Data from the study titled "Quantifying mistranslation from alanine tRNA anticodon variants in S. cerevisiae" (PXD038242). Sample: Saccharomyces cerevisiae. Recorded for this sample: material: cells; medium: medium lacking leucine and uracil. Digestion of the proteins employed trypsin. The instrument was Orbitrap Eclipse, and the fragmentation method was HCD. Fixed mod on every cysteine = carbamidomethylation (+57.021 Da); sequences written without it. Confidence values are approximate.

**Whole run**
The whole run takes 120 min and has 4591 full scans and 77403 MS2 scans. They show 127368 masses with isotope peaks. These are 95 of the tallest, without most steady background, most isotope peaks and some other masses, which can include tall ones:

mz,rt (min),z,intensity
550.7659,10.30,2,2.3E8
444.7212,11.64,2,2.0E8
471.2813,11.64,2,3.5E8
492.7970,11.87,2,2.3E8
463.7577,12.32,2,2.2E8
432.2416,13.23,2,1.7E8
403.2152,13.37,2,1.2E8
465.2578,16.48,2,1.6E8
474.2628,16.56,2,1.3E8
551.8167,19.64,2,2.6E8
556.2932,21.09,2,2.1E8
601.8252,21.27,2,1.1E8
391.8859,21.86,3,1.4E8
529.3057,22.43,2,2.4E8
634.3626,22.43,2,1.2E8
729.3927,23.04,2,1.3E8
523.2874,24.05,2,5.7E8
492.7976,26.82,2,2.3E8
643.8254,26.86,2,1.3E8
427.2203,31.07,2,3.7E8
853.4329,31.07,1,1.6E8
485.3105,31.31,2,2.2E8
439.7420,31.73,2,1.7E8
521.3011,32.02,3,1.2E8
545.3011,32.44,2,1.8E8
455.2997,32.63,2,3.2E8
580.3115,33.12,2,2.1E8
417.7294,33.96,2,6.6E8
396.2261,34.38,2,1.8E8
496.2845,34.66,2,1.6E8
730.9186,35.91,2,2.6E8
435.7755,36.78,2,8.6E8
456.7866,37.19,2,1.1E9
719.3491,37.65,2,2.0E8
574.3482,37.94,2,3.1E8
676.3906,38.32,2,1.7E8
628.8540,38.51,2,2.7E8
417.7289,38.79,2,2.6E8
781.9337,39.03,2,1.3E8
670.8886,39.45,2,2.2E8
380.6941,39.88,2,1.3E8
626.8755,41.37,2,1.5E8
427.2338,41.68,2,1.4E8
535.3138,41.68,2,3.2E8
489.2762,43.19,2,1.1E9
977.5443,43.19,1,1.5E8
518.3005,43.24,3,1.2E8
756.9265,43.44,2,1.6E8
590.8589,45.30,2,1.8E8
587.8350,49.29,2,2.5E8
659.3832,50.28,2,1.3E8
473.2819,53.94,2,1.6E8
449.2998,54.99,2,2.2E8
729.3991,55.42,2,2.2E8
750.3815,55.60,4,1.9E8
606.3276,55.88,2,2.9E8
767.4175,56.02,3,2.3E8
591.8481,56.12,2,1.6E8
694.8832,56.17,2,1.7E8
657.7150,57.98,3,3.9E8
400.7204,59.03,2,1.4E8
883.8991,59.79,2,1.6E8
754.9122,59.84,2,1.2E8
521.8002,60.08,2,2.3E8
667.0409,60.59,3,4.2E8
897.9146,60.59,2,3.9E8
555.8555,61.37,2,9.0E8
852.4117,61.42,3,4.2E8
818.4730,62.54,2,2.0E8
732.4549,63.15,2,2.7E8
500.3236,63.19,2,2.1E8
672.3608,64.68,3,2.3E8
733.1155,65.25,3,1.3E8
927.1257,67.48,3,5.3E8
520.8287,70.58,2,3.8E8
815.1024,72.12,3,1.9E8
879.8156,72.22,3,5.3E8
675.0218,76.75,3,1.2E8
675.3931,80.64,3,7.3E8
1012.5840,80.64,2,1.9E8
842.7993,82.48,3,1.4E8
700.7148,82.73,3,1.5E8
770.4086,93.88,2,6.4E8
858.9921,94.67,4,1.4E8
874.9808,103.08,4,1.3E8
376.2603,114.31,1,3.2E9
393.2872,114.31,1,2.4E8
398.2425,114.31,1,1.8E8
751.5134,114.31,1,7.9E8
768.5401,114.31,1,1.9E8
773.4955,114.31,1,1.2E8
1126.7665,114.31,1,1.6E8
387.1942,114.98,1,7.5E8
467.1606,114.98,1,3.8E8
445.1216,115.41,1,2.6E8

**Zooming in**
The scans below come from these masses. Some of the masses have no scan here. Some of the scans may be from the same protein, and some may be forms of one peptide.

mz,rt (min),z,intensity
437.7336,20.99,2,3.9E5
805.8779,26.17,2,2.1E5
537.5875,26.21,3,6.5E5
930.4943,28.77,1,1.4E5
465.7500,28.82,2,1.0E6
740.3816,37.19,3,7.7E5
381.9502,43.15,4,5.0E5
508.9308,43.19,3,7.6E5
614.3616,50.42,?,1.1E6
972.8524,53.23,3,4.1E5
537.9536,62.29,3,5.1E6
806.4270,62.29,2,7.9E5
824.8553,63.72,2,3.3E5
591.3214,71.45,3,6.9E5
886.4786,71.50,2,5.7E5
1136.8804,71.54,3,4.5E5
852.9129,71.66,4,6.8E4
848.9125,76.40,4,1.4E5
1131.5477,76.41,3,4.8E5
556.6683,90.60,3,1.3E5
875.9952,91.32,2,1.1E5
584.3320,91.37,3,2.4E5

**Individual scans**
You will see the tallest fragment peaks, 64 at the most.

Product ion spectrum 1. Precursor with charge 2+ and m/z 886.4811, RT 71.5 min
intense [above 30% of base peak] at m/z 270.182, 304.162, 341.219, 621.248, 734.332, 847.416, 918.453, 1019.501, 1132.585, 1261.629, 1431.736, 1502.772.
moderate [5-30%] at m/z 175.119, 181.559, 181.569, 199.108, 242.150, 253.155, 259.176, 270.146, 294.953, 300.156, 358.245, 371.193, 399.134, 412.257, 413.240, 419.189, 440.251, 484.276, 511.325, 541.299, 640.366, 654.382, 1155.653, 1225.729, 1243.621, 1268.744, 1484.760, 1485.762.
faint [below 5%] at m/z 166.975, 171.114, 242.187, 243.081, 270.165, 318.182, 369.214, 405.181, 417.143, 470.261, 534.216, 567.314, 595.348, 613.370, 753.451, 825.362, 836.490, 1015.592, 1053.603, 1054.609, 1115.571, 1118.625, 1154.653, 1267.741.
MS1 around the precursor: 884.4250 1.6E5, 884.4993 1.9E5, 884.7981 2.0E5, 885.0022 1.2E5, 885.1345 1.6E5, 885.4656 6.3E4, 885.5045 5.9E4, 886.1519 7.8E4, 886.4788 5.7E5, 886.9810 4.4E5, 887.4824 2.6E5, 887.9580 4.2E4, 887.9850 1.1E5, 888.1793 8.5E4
Labelled peaks: 175.119 y(1) +R; 304.162 y(2) +E; 419.189 y(3) +D; 534.216 y(4) +D; 621.248 y(5) +S; 734.332 y(6) +L; 847.416 y(7) +L; 918.453 y(8) +A; 1019.501 y(9) +T; 1132.585 y(10) +L; 1261.629 y(11) +E; 1431.736 y(12) +K[+42.0106]; 1502.772 y(13) +A; 270.182 b(2) +VK[+42.0106]; 341.219 b(3) +A; 511.325 b(4) +K[+42.0106]; 640.366 b(5) +E; 753.451 b(6) +L; 1243.621 y(11)-H2O; 1484.760 y(13)-H2O; 253.155 b(2)-NH3; 836.490 b(7)-H2O; 242.187 a(2); 242.150 internal-K[+42.0106]A; 300.156 internal-K[+42.0106]E; 371.193 internal-AK[+42.0106]E; 412.257 internal-K[+42.0106]AK[+42.0106]; 413.240 internal-K[+42.0106]EL; 484.276 internal-AK[+42.0106]EL; 541.299 internal-K[+42.0106]AK[+42.0106]E; 1485.762 y(13)-H2O 13C
Candidate sequences:
* VK[+42.0106]AK[+42.0106]ELTALLSDDER, probability 0.90
From: Epsin-1 (ENT1, Q12518)

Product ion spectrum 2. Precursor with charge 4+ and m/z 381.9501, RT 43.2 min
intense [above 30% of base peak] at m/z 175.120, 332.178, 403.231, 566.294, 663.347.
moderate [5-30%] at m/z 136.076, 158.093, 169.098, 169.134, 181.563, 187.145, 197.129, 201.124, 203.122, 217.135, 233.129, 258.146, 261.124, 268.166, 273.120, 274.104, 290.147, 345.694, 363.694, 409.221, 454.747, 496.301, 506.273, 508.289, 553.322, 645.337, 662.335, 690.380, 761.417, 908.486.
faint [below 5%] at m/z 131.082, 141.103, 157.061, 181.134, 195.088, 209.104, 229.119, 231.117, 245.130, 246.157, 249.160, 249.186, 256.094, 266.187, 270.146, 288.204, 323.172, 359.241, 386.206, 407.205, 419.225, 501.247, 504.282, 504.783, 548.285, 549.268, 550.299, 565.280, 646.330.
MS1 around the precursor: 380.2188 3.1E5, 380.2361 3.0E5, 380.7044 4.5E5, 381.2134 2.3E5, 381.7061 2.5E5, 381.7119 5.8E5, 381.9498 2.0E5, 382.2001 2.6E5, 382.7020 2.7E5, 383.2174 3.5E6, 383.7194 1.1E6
Labelled peaks: 175.120 y(1) +R; 288.204 y(2) +L; 359.241 y(3) +A; 496.301 y(4) +H; 553.322 y(5) +G; 690.380 y(6) +H; 345.694 y(6) 2+; 761.417 y(7) +A; 908.486 y(8) +F; 454.747 y(8) 2+; 504.282 y(9) 2+ +V; 274.104 b(3) +ASD; 158.093 y(1)-NH3; 256.094 b(3)-H2O; 131.082 a(2); 504.783 y(9) 2+ 13C
Candidate sequences:
* ASDIMVFAHGHALR, probability 0.99
From: Sedoheptulose 1,7-bisphosphatase (SHB17, P36136)

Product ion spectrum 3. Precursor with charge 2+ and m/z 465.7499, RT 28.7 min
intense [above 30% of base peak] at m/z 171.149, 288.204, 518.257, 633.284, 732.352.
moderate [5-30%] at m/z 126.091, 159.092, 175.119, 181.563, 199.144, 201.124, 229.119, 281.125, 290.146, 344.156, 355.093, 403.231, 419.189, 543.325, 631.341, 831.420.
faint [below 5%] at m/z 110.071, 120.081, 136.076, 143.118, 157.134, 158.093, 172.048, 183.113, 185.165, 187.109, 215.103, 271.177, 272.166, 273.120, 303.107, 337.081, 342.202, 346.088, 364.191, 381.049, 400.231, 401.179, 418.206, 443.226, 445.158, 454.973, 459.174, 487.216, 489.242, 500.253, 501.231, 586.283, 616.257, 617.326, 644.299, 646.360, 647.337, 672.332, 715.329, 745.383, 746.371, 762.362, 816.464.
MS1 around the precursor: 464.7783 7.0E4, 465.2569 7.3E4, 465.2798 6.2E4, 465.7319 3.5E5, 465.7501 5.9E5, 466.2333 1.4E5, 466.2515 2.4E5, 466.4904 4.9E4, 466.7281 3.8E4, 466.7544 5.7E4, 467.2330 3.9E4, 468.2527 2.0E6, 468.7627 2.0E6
Labelled peaks: 175.119 y(1) +R; 288.204 y(2) +L; 403.231 y(3) +D; 518.257 y(4) +D; 633.284 y(5) +D; 732.352 y(6) +V; 831.420 y(7) +V; 199.144 b(2) +VV; 158.093 y(1)-NH3; 271.177 y(2)-NH3; 501.231 y(4)-NH3; 616.257 y(5)-NH3; 715.329 y(6)-NH3; 171.149 a(2); 187.109 internal-VD-CO; 201.124 internal-DL-CO; 215.103 internal-VD; 229.119 internal-DL; 346.088 internal-DDD; 445.158 internal-VDDD; 459.174 internal-DDDL
Candidate sequences:
* VVVDDDLR, probability 0.99
From: Sedoheptulose 1,7-bisphosphatase (SHB17, P36136)

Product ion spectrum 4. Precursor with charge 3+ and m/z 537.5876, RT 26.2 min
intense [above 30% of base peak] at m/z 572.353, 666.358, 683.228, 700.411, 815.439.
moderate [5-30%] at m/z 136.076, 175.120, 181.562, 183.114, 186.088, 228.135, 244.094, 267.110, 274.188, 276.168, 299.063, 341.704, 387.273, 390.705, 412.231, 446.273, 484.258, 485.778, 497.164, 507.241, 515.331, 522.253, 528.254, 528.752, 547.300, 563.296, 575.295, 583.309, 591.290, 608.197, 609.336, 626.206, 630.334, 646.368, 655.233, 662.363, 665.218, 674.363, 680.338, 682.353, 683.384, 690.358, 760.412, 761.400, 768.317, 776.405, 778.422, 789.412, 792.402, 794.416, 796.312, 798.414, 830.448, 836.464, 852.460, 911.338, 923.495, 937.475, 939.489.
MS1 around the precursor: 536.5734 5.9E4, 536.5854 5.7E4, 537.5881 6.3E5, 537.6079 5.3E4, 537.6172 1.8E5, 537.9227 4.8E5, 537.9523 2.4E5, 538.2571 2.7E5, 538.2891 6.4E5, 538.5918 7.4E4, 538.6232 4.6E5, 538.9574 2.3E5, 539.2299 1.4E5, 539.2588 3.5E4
Labelled peaks: 175.120 y(1) +R; 274.188 y(2) +V; 387.273 y(3) +I; 515.331 y(4) +Q; 572.353 y(5) +G; 700.411 y(6) +Q; 815.439 y(7) +D; 267.110 b(2) +HE; 497.164 b(4) +DD; 626.206 b(5) +E; 683.228 b(6) +G; 796.312 b(7) +I; 911.338 b(8) +D; 683.384 y(6)-NH3; 798.414 y(7)-NH3; 608.197 b(5)-H2O; 665.218 b(6)-H2O; 655.233 a(6); 768.317 a(7); 186.088 internal-QG; 244.094 internal-DQ
Candidate sequences:
* HEDDEGIDQGQIVR, probability 0.99
From: Epsin-1 (ENT1, Q12518)

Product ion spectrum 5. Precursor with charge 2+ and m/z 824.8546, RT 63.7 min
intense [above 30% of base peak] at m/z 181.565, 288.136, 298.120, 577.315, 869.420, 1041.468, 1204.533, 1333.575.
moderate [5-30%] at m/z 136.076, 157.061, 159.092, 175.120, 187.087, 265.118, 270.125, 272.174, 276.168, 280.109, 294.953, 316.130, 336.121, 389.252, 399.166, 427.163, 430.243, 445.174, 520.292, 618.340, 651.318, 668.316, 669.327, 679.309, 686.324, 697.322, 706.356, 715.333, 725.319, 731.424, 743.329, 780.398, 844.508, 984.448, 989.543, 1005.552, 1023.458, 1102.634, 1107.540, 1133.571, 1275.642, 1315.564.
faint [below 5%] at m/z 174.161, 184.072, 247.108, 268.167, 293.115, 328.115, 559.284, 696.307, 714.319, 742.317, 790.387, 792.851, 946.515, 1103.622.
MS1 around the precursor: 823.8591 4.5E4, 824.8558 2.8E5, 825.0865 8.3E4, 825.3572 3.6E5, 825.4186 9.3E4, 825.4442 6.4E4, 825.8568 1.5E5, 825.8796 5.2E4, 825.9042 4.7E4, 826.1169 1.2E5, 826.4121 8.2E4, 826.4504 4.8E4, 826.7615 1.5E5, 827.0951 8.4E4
Labelled peaks: 175.120 y(1) +R; 276.168 y(2) +T; 389.252 y(3) +L; 520.292 y(4) +M; 577.315 y(5) +G; 706.356 y(6) +E; 869.420 y(7) +Y; 984.448 y(8) +D; 1041.468 y(9) +G; 1204.533 y(10) +Y; 1333.575 y(11) +E; 316.130 b(2) +EW; 445.174 b(3) +E; 1023.458 y(9)-H2O; 1315.564 y(11)-H2O; 298.120 b(2)-H2O; 427.163 b(3)-H2O; 288.136 a(2); 265.118 internal-EY-CO; 293.115 internal-EY; 336.121 internal-YGD; 136.076 imm. Y; 159.092 imm. W
Candidate sequences:
* EWEYGDYEGMLTR, probability 0.99
From: Sedoheptulose 1,7-bisphosphatase (SHB17, P36136)

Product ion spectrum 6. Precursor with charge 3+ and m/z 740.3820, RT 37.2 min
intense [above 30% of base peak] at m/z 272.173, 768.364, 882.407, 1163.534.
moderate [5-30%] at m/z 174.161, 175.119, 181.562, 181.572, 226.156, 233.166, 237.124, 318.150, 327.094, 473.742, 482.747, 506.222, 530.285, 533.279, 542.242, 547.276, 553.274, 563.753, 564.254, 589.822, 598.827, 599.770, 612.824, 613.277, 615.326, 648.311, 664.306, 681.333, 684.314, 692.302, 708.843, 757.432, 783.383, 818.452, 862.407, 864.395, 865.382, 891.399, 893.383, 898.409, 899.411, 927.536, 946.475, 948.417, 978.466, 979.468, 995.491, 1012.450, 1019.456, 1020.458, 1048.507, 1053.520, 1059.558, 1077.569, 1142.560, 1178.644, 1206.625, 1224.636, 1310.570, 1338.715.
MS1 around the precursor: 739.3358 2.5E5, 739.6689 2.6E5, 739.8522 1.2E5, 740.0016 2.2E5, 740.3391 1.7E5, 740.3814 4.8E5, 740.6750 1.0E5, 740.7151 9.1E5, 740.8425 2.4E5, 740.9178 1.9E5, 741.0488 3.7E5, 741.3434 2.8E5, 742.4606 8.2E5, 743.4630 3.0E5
Labelled peaks: 175.119 y(1) +R; 553.274 y(5); 681.333 y(6) +Q; 768.364 y(7) +S; 882.407 y(8) +N; 995.491 y(9) +I; 1142.560 y(10) +F; 1053.520 y(19) 2+; 818.452 b(7); 1077.569 b(10) +TGT; 1224.636 b(11) +F; 612.824 b(11) 2+; 664.306 y(6)-NH3; 864.395 y(8)-H2O; 865.382 y(8)-NH3; 978.466 y(9)-NH3; 1059.558 b(10)-H2O; 530.285 b(10)-H2O 2+; 1206.625 b(11)-H2O; 979.468 y(9)-NH3 13C
Candidate sequences:
* IPAQHTK[+42.0106]TGTFINSQGTGYR, probability 0.90
From: Epsin-1 (ENT1, Q12518)
Likely interfering peptide: APMGANAAVDNNAAGGGEFNDPR, 3+, precursor 739.33. Ions: 272.173 y(2); 542.242 b(6); 613.277 b(7); 648.311 y(5); 684.314 b(8); 783.383 b(9); 891.399 y(8); 898.409 b(10); 948.417 y(9); 1012.450 b(11); 1019.456 y(10)

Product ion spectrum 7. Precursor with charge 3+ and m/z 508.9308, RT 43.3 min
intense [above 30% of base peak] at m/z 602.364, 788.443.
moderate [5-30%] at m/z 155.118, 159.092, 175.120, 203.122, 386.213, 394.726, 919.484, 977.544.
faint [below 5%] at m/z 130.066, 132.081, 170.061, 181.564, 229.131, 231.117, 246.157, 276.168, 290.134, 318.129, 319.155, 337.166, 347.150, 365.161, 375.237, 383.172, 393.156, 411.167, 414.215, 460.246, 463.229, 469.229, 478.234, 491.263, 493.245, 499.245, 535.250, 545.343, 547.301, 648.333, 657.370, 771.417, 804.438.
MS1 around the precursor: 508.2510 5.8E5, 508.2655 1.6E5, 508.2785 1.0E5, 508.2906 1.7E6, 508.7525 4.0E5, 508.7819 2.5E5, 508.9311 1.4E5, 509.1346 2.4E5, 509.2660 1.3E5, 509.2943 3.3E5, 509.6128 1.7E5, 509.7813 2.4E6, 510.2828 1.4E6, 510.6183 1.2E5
Labelled peaks: 175.120 y(1) +R
Candidate sequences:
* ASDIMVFAHGHALR, probability 0.55
From: Sedoheptulose 1,7-bisphosphatase (SHB17, P36136), if the peptide is right

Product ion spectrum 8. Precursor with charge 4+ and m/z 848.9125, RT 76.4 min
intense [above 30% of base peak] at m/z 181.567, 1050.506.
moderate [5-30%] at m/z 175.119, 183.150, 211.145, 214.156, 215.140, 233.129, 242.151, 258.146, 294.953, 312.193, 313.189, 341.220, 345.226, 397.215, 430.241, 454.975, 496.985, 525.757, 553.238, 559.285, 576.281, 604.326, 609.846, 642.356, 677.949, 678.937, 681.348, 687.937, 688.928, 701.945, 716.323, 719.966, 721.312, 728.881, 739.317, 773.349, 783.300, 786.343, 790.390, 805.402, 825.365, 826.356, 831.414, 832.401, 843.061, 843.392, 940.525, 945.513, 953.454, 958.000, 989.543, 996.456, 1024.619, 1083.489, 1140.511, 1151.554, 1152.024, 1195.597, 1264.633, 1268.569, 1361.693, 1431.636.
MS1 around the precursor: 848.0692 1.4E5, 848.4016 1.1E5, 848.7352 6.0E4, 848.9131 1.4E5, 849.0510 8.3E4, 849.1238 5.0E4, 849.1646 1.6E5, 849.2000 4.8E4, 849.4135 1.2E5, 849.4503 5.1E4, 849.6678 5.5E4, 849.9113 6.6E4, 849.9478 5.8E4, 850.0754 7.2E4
Labelled peaks: 175.119 y(1) +R; 604.326 y(5); 790.390 y(7) +GE; 953.454 y(8) +Y; 1050.506 y(9) +P; 525.757 y(9) 2+; 1151.554 y(10) +T; 576.281 y(10) 2+; 1264.633 y(11) +L; 1361.693 y(12) +P; 681.348 y(12) 2+; 553.238 b(5); 739.317 b(6) +W; 826.356 b(7) +S; 996.456 b(8) +K[+42.0106]; 1083.489 b(9) +S; 1140.511 b(10) +G; 1268.569 b(11) +Q; 1431.636 b(12) +Y; 716.323 b(12) 2+; 728.881 y(13)-H2O 2+; 721.312 b(6)-H2O; 786.343 b(14)-H2O 2+; 843.392 b(15)-NH3 2+; 183.150 internal-LP-CO; 211.145 internal-LP; 215.140 internal-LT; 258.146 internal-SK[+42.0106]; 312.193 internal-PLT
Candidate sequences:
* HGQTEWSK[+42.0106]SGQYTGLTDLPLTPYGEGQMLR, probability 0.99
From: Sedoheptulose 1,7-bisphosphatase (SHB17, P36136)

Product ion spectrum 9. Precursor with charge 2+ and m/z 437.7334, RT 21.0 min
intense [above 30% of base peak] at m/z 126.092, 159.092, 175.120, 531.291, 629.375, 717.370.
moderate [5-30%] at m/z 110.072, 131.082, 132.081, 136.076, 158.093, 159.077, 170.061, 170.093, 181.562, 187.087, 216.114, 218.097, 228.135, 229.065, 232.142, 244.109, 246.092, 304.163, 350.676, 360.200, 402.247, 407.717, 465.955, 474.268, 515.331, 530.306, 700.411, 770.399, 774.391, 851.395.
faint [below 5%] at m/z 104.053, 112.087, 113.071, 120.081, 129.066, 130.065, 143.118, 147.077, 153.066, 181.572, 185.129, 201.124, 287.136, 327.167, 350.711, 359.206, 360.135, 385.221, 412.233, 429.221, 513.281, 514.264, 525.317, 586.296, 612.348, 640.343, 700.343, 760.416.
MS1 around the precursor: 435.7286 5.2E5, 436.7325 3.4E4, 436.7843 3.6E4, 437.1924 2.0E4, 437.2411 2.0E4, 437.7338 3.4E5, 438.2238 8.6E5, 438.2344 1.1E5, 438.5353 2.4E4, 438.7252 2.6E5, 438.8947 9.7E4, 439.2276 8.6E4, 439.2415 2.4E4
Labelled peaks: 175.120 y(1) +R; 232.142 y(2) +G; 402.247 y(3) +K[+42.0106]; 515.331 y(4) +I; 629.375 y(5) +N; 760.416 y(6) +M; 246.092 b(2) +NM; 360.135 b(3) +N; 700.343 b(6) +IK[+42.0106]G; 350.676 b(6) 2+; 158.093 y(1)-NH3; 385.221 y(3)-NH3; 612.348 y(5)-NH3; 229.065 b(2)-NH3; 218.097 a(2); 429.221 precursor-NH3 2+; 104.053 imm. M; 112.087 imm. R-NH3; 126.092 imm. K(ac)-NH3; 143.118 imm. K(ac)
Candidate sequences:
* NMNIK[+42.0106]GR, probability 0.99
From: Epsin-1 (ENT1, Q12518)

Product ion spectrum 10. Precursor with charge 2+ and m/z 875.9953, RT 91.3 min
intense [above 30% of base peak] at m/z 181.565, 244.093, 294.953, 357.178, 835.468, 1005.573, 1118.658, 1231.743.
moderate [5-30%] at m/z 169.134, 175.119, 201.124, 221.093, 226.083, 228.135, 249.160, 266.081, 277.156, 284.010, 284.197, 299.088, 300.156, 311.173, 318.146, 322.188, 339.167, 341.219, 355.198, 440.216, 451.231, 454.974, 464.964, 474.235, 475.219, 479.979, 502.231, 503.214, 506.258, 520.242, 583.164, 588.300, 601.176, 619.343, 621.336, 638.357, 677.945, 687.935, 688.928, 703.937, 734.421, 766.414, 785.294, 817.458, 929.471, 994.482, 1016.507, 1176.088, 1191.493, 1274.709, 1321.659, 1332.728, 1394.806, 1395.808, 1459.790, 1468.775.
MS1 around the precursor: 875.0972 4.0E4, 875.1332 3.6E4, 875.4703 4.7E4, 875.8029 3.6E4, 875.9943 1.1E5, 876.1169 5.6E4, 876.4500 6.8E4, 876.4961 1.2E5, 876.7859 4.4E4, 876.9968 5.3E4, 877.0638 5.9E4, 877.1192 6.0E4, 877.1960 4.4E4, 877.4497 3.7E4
Labelled peaks: 175.119 y(1) +R; 322.188 y(2) +F; 451.231 y(3) +E; 621.336 y(4) +K[+42.0106]; 734.421 y(5) +L; 835.468 y(6) +T; 1005.573 y(7) +K[+42.0106]; 1118.658 y(8) +I; 1231.743 y(9) +I; 1394.806 y(10) +Y; 244.093 b(2) +EN; 357.178 b(3) +L; 520.242 b(4) +Y; 817.458 y(6)-H2O; 226.083 b(2)-H2O; 339.167 b(3)-H2O; 502.231 b(4)-H2O; 503.214 b(4)-NH3; 228.135 internal-NL; 249.160 internal-LY-CO; 277.156 internal-LY; 284.197 internal-IK[+42.0106]; 300.156 internal-K[+42.0106]E; 1395.808 y(10) 13C
Candidate sequences:
* ENLYIIK[+42.0106]TLK[+42.0106]EFR, probability 0.90
From: Epsin-1 (ENT1, Q12518)

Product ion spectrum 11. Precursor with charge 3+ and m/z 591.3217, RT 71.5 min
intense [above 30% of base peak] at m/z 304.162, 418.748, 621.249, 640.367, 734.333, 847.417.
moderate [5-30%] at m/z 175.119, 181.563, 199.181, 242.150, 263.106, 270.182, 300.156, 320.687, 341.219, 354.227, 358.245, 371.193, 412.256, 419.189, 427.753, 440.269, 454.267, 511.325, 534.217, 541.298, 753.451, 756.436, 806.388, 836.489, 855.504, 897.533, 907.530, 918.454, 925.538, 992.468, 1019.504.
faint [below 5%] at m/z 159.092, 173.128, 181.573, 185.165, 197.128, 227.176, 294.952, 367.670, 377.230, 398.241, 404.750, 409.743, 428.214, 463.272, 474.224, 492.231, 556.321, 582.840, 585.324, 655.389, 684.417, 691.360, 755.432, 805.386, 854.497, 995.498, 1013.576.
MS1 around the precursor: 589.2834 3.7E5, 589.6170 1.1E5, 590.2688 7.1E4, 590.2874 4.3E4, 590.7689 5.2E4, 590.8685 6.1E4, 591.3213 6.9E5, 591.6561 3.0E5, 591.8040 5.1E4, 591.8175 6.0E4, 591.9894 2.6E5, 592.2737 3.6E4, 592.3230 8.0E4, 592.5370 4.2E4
Labelled peaks: 175.119 y(1) +R; 304.162 y(2) +E; 419.189 y(3) +D; 534.217 y(4) +D; 621.249 y(5) +S; 734.333 y(6) +L; 367.670 y(6) 2+; 847.417 y(7) +L; 918.454 y(8) +A; 1019.504 y(9) +T; 270.182 b(2) +VK[+42.0106]; 341.219 b(3) +A; 511.325 b(4) +K[+42.0106]; 640.367 b(5) +E; 320.687 b(5) 2+; 753.451 b(6) +L; 377.230 b(6) 2+; 854.497 b(7) +T; 427.753 b(7) 2+; 925.538 b(8) +A; 463.272 b(8) 2+; 836.489 b(7)-H2O; 418.748 b(7)-H2O 2+; 907.530 b(8)-H2O; 454.267 b(8)-H2O 2+; 199.181 internal-LL-CO; 227.176 internal-LL; 242.150 internal-K[+42.0106]A; 300.156 internal-K[+42.0106]E; 371.193 internal-AK[+42.0106]E; 412.256 internal-K[+42.0106]AK[+42.0106]; 541.298 internal-K[+42.0106]AK[+42.0106]E; 855.504 b(7) 13C
Candidate sequences:
* VK[+42.0106]AK[+42.0106]ELTALLSDDER, probability 0.45
* [+42.0106]-VKAK[+42.0106]ELTALLSDDER, probability 0.10
The doubt is over which residue is modified.
From: Epsin-1 (ENT1, Q12518), if the peptide is right

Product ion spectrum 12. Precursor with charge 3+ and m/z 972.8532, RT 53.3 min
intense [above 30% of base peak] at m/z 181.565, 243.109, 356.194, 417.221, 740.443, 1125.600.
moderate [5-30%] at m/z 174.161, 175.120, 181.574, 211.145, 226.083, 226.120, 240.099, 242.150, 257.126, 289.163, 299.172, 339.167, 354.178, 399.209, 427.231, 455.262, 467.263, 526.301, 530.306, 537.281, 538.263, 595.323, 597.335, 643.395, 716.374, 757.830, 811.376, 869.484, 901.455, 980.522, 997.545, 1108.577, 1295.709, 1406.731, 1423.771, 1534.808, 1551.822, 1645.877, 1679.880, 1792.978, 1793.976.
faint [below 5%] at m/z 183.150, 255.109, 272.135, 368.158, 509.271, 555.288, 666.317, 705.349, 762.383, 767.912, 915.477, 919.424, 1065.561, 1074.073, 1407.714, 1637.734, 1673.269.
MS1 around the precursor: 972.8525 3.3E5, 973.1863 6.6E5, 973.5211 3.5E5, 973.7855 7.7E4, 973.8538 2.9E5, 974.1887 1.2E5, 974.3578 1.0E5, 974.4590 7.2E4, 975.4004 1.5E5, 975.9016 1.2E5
Labelled peaks: 175.120 y(1) +R; 289.163 y(2) +N; 417.221 y(3) +Q; 530.306 y(4) +I; 643.395 y(5) +L; 740.443 y(6) +P; 869.484 y(7) +E; 997.545 y(8) +Q; 1125.600 y(9) +Q; 1295.709 y(10) +K[+42.0106]; 1423.771 y(11) +Q; 1551.822 y(12) +Q; 1679.880 y(13) +Q; 1792.978 y(14) +L; 243.109 b(2) +NQ; 356.194 b(3) +L; 455.262 b(4) +V; 526.301 b(5) +A; 597.335 b(6) +A; 272.135 y(2)-NH3; 399.209 y(3)-H2O; 980.522 y(8)-NH3; 1108.577 y(9)-NH3; 1406.731 y(11)-NH3; 1534.808 y(12)-NH3; 226.083 b(2)-NH3; 339.167 b(3)-NH3; 509.271 b(5)-NH3; 183.150 internal-PL-CO; 211.145 internal-PL; 226.120 internal-PQ; 242.150 internal-QL; 257.126 internal-QQ; 299.172 internal-QK[+42.0106]; 354.178 internal-PQQ; 427.231 internal-QQK[+42.0106]; 467.263 internal-PQQL; 555.288 internal-QQQK[+42.0106]; 595.323 internal-PQQLQ; 1793.976 y(14) 13C
Candidate sequences:
* NQLVAASSPQQLQQQK[+42.0106]QQEPLIQNR, probability 0.99
From: Epsin-1 (ENT1, Q12518)

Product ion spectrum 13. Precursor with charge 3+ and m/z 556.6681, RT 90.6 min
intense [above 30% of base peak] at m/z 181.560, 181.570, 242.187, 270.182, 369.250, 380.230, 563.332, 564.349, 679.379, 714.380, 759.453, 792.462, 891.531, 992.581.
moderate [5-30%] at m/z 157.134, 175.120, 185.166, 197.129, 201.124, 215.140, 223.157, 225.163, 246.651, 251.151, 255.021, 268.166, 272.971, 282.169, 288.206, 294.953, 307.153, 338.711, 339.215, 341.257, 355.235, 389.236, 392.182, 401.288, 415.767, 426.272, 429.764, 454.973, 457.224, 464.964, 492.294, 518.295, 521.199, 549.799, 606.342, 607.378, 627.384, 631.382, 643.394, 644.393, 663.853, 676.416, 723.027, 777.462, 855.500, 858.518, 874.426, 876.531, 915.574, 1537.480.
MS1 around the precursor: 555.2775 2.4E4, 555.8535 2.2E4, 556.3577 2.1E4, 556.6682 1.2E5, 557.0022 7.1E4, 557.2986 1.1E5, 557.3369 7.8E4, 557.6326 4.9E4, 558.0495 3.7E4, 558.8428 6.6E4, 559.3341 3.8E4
Labelled peaks: 175.120 y(1) +R; 288.206 y(2) +I; 401.288 y(3) +L; 564.349 y(4) +Y; 679.379 y(5) +D; 792.462 y(6) +I; 891.531 y(7) +V; 992.581 y(8) +T; 251.151 b(2) +HI; 492.294 b(4) +AK[+42.0106]; 246.651 b(4) 2+; 563.332 b(5) +A; 282.169 b(5) 2+; 676.416 b(6) +L; 338.711 b(6) 2+; 777.462 b(7) +T; 389.236 b(7) 2+; 876.531 b(8) +V; 759.453 b(7)-H2O; 380.230 b(7)-H2O 2+; 858.518 b(8)-H2O; 429.764 b(8)-H2O 2+; 223.157 a(2); 197.129 internal-LT-H2O; 201.124 internal-TV; 215.140 internal-LT; 355.235 internal-IAK[+42.0106]; 392.182 internal-IDY; 426.272 internal-IAK[+42.0106]A
Candidate sequences:
* HIAK[+42.0106]ALTVIDYLIR, probability 0.99
From: Epsin-1 (ENT1, Q12518)

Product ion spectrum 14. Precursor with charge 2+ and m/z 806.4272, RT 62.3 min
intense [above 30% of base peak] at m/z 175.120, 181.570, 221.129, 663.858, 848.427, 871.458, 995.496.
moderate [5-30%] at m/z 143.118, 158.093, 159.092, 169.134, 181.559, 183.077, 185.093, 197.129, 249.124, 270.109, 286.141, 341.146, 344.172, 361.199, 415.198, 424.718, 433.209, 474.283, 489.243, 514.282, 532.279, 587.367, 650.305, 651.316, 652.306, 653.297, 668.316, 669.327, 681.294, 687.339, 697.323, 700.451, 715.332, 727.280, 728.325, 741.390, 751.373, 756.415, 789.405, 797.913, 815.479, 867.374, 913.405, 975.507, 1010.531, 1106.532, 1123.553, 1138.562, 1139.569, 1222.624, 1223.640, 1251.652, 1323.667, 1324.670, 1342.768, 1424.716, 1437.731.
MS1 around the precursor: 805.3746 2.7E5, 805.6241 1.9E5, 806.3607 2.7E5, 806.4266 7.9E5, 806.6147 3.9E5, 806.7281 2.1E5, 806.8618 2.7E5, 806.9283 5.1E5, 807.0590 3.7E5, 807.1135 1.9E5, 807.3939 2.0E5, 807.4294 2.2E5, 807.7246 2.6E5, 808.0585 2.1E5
Labelled peaks: 175.120 y(1) +R; 361.199 y(2) +W; 474.283 y(3) +I; 871.458 y(6) +PWN; 514.282 y(7) 2+ +R; 663.858 y(9) 2+ +K[+42.0106]E; 286.141 b(3) +GLD; 741.390 b(6) +K[+42.0106]ER; 1138.562 b(9) +PWN; 1251.652 b(10) +I; 1437.731 b(11) +W; 158.093 y(1)-NH3; 344.172 y(2)-NH3; 1010.531 y(7)-NH3; 1139.569 y(8)-NH3; 1424.716 y(10)-NH3; 143.118 a(2); 797.913 precursor-NH3 2+; 159.092 imm. W
Candidate sequences:
* GLDK[+42.0106]ERPWNIWR, probability 0.99
From: Sedoheptulose 1,7-bisphosphatase (SHB17, P36136)

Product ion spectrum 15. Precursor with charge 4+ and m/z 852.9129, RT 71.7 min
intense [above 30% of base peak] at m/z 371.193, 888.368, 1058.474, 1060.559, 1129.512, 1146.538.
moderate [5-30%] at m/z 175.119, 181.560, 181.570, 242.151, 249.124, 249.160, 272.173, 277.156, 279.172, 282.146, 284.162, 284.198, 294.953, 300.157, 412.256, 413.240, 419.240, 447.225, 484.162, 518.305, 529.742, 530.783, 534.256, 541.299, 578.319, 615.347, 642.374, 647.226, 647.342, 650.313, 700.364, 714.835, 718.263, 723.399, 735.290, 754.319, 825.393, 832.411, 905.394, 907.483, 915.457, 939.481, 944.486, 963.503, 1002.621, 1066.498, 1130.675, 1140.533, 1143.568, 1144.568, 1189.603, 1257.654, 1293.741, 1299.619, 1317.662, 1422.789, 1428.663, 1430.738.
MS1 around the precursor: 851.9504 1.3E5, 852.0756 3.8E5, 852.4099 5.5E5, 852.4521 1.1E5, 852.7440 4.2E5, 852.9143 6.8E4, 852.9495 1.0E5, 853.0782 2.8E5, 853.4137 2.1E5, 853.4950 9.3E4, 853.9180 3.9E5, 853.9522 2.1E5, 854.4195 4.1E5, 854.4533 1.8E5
Labelled peaks: 175.119 y(1) +R; 1066.498 y(9)
Candidate sequences:
* HGQTEWSK[+42.0106]SGQYTGLTDLPLTPYGEGQM[+15.9949]LR, probability 0.60
From: Sedoheptulose 1,7-bisphosphatase (SHB17, P36136), if the peptide is right

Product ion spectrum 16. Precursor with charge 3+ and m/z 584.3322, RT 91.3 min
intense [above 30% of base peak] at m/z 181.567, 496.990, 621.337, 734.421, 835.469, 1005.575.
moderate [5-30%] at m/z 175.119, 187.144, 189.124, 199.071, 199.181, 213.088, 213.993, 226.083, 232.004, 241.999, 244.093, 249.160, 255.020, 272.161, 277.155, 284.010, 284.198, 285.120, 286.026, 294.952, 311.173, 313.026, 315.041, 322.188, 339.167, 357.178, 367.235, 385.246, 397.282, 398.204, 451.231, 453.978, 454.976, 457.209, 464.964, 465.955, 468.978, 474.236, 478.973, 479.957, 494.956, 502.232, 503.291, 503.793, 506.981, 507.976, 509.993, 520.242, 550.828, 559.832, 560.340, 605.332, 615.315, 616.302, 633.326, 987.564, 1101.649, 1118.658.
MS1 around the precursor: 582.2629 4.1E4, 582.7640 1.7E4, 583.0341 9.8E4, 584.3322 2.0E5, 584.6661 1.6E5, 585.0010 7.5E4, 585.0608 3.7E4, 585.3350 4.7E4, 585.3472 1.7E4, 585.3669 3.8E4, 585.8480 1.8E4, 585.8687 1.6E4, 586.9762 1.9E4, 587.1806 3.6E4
Same neutral mass as scan 10, in a different charge state and at about the same time. Shared peaks include scan 10's y(1), y(2), y(3), y(4), y(5), y(6), y(7) and y(8).
Labelled peaks: 175.119 y(1) +R; 322.188 y(2) +F; 451.231 y(3) +E; 621.337 y(4) +K[+42.0106]; 311.173 y(4) 2+; 734.421 y(5) +L; 835.469 y(6) +T; 1005.575 y(7) +K[+42.0106]; 503.291 y(7) 2+; 1118.658 y(8) +I; 559.832 y(8) 2+; 244.093 b(2) +EN; 357.178 b(3) +L; 520.242 b(4) +Y; 633.326 b(5) +I; 987.564 y(7)-H2O; 550.828 y(8)-H2O 2+; 226.083 b(2)-H2O; 339.167 b(3)-H2O; 502.232 b(4)-H2O; 615.315 b(5)-H2O; 616.302 b(5)-NH3; 605.332 a(5); 249.160 internal-LY-CO; 272.161 internal-K[+42.0106]T; 277.155 internal-LY; 284.198 internal-IK[+42.0106]; 367.235 internal-IK[+42.0106]T-H2O; 385.246 internal-IK[+42.0106]T; 397.282 internal-IIK[+42.0106]; 503.793 y(7) 2+ 13C
Candidate sequences:
* ENLYIIK[+42.0106]TLK[+42.0106]EFR, probability 0.90
From: Epsin-1 (ENT1, Q12518)

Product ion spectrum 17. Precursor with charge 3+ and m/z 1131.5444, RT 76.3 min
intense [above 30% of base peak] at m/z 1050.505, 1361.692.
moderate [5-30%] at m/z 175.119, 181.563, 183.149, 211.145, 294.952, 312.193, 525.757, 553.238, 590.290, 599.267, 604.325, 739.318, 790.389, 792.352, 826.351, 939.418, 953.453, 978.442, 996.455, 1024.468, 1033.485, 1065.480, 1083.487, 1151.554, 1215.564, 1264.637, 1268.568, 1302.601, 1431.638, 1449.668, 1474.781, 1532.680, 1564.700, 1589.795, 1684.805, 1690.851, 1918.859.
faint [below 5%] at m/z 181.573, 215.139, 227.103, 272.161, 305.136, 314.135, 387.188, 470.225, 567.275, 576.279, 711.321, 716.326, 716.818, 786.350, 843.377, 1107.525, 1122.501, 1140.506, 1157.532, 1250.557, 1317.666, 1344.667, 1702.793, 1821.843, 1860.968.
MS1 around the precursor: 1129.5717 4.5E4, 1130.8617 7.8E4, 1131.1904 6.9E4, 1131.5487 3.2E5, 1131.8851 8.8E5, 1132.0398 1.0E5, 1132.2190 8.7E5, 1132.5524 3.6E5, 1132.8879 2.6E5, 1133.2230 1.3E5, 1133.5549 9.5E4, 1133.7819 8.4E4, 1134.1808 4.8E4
The same neutral mass as scan 8, in a different charge state and at about the same time. The peaks in common include that scan's y(7), y(8), y(9), y(9) 2+, y(10), y(10) 2+, y(11) and y(12).
Labelled peaks: 175.119 y(1) +R; 604.325 y(5); 790.389 y(7) +GE; 953.453 y(8) +Y; 1050.505 y(9) +P; 525.757 y(9) 2+; 1151.554 y(10) +T; 576.279 y(10) 2+; 1264.637 y(11) +L; 1361.692 y(12) +P; 1474.781 y(13) +L; 1589.795 y(14) +D; 1690.851 y(15) +T; 1860.968 y(17) +GL; 553.238 b(5); 739.318 b(6) +W; 826.351 b(7) +S; 996.455 b(8) +K[+42.0106]; 1083.487 b(9) +S; 1140.506 b(10) +G; 1268.568 b(11) +Q; 1431.638 b(12) +Y; 716.326 b(12) 2+; 1532.680 b(13) +T; 1702.793 b(15) +GL; 1918.859 b(17) +TD; 387.188 y(7)-NH3 2+; 1033.485 y(9)-NH3; 567.275 y(10)-H2O 2+; 1344.667 y(12)-NH3; 305.136 b(3)-H2O; 978.442 b(8)-H2O; 1065.480 b(9)-H2O; 1122.501 b(10)-H2O; 1250.557 b(11)-H2O; 786.350 b(14)-H2O 2+; 843.377 b(15)-NH3 2+; 711.321 a(6); 183.149 internal-LP-CO; 211.145 internal-LP; 215.139 internal-LT; 272.161 internal-TGL; 312.193 internal-PLT
Candidate sequences:
* HGQTEWSK[+42.0106]SGQYTGLTDLPLTPYGEGQMLR, probability 0.90
From: Sedoheptulose 1,7-bisphosphatase (SHB17, P36136)

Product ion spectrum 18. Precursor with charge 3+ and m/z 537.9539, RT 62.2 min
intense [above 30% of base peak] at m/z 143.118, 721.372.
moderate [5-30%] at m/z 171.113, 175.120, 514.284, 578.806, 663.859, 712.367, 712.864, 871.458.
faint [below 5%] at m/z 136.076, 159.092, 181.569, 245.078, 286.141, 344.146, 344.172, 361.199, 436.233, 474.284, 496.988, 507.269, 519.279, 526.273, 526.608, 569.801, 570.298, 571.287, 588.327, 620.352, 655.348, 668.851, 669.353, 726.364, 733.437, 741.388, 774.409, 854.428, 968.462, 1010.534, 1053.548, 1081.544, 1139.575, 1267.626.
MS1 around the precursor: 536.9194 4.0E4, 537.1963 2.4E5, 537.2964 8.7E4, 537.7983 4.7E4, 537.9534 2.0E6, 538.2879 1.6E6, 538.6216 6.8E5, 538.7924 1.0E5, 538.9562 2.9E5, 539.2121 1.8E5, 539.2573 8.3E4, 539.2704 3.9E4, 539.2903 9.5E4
Same neutral mass as scan 14, in a different charge state and at about the same time. The peaks in common include that scan's b(3), b(6), y(1), y(2), y(3), y(6), y(7) 2+ and y(9) 2+.
Labelled peaks: 175.120 y(1) +R; 361.199 y(2) +W; 474.284 y(3) +I; 588.327 y(4) +N; 774.409 y(5) +W; 871.458 y(6) +P; 436.233 y(6) 2+; 514.284 y(7) 2+ +R; 578.806 y(8) 2+ +E; 663.859 y(9) 2+ +K[+42.0106]; 721.372 y(10) 2+ +D; 171.113 b(2) +GL; 286.141 b(3) +D; 741.388 b(6) +K[+42.0106]ER; 344.172 y(2)-NH3; 854.428 y(6)-NH3; 1010.534 y(7)-NH3; 1139.575 y(8)-NH3; 569.801 y(8)-H2O 2+; 570.298 y(8)-NH3 2+; 655.348 y(9)-NH3 2+; 712.367 y(10)-H2O 2+; 712.864 y(10)-NH3 2+; 143.118 a(2); 571.287 internal-DK[+42.0106]ER; 159.092 imm. W
Candidate sequences:
* GLDK[+42.0106]ERPWNIWR, probability 0.99
From: Sedoheptulose 1,7-bisphosphatase (SHB17, P36136)

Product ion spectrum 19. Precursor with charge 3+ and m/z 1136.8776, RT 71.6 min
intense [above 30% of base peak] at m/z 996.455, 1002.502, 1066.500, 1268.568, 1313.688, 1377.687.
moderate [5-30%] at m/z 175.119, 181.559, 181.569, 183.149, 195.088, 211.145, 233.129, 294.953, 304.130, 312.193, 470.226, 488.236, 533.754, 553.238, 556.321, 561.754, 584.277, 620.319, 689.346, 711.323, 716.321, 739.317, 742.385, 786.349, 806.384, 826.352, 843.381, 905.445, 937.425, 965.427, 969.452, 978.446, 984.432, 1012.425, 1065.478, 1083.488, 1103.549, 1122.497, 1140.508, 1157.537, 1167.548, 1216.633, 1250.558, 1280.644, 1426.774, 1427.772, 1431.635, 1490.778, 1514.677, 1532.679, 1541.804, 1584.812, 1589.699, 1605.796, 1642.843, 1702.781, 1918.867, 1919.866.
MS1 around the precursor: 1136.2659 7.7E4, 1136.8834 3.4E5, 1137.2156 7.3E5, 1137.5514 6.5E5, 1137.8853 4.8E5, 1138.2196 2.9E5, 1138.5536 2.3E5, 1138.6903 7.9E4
Relative to scan 8, the neutral mass is about 15.99 Da heavier. Recurring here: that scan's b(7), b(8), b(9), b(10), b(11), b(12), b(12) 2+ and y(1). Moved by the same mass, divided by the ion's charge: scan 8's y(5) to 620.319, y(7) to 806.384, y(8) to 969.452, y(9) to 1066.500, y(9) 2+ to 533.754.
Labelled peaks: 175.119 y(1) +R; 620.319 y(5); 806.384 y(7) +GE; 969.452 y(8) +Y; 1066.500 y(9) +P; 533.754 y(9) 2+; 1167.548 y(10) +T; 584.277 y(10) 2+; 1280.644 y(11) +L; 1377.687 y(12) +P; 689.346 y(12) 2+; 1490.778 y(13) +L; 1605.796 y(14) +D; 195.088 b(2) +HG; 553.238 b(5) +QTE; 739.317 b(6) +W; 826.352 b(7) +S; 996.455 b(8) +K[+42.0106]; 1083.488 b(9) +S; 1140.508 b(10) +G; 1268.568 b(11) +Q; 1431.635 b(12) +Y; 716.321 b(12) 2+; 1532.679 b(13) +T; 1589.699 b(14) +G; 1702.781 b(15) +L; 1918.867 b(17) +TD; 556.321 y(5)-CH4SO; 742.385 y(7)-CH4SO; 905.445 y(8)-CH4SO; 1002.502 y(9)-CH4SO; 1103.549 y(10)-CH4SO; 1216.633 y(11)-CH4SO; 1313.688 y(12)-CH4SO; 1426.774 y(13)-CH4SO; 1541.804 y(14)-CH4SO; 1642.843 y(15)-CH4SO; 978.446 b(8)-H2O; 1065.478 b(9)-H2O; 1122.497 b(10)-H2O; 561.754 b(10)-H2O 2+; 1250.558 b(11)-H2O; 1514.677 b(13)-H2O; 786.349 b(14)-H2O 2+; 843.381 b(15)-NH3 2+; 711.323 a(6); 183.149 internal-LP-CO; 211.145 internal-LP; 312.193 internal-PLT; 1427.772 y(13)-CH4SO 13C; 1919.866 b(17) 13C
Candidate sequences:
* HGQTEWSK[+42.0106]SGQYTGLTDLPLTPYGEGQM[+15.9949]LR, probability 0.99
From: Sedoheptulose 1,7-bisphosphatase (SHB17, P36136)

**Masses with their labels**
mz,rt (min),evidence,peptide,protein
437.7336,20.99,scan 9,NMNIK[+42.0106]GR,ENT1
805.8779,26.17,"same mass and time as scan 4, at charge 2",HEDDEGIDQGQIVR,ENT1
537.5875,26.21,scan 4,HEDDEGIDQGQIVR,ENT1
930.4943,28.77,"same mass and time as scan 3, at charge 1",VVVDDDLR,SHB17
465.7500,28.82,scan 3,VVVDDDLR,SHB17
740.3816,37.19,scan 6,IPAQHTK[+42.0106]TGTFINSQGTGYR,ENT1
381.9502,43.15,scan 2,ASDIMVFAHGHALR,SHB17
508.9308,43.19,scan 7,ASDIMVFAHGHALR (uncertain),"SHB17, if the peptide is right"
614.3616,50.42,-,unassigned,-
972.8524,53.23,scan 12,NQLVAASSPQQLQQQK[+42.0106]QQEPLIQNR,ENT1
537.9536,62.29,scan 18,GLDK[+42.0106]ERPWNIWR,SHB17
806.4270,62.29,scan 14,GLDK[+42.0106]ERPWNIWR,SHB17
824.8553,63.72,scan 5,EWEYGDYEGMLTR,SHB17
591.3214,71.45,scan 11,VK[+42.0106]AK[+42.0106]ELTALLSDDER (only a guess),"ENT1, if the peptide is right"
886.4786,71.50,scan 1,VK[+42.0106]AK[+42.0106]ELTALLSDDER,ENT1
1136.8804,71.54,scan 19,HGQTEWSK[+42.0106]SGQYTGLTDLPLTPYGEGQM[+15.9949]LR,SHB17
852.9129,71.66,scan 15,HGQTEWSK[+42.0106]SGQYTGLTDLPLTPYGEGQM[+15.9949]LR (uncertain),"SHB17, if the peptide is right"
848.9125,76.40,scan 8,HGQTEWSK[+42.0106]SGQYTGLTDLPLTPYGEGQMLR,SHB17
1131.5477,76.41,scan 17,HGQTEWSK[+42.0106]SGQYTGLTDLPLTPYGEGQMLR,SHB17
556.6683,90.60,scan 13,HIAK[+42.0106]ALTVIDYLIR,ENT1
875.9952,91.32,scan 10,ENLYIIK[+42.0106]TLK[+42.0106]EFR,ENT1
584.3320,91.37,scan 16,ENLYIIK[+42.0106]TLK[+42.0106]EFR,ENT1

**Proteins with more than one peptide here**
- Scans 1, 4, 6, 9, 10, 12, 13 and 16: 7 peptides of Epsin-1 (ENT1, Q12518). These scans cover residues 72-85, 97-138, 144-150, 321-345 and 379-398 of its 454 residues. Scan 11 may belong here too.
- Scans 2, 3, 5, 8, 14, 17, 18 and 19: 5 peptides of Sedoheptulose 1,7-bisphosphatase (SHB17, P36136). These scans cover residues 13-42, 91-111, 121-132 and 168-181 of its 271 residues. Scans 7 and 15 may belong here too.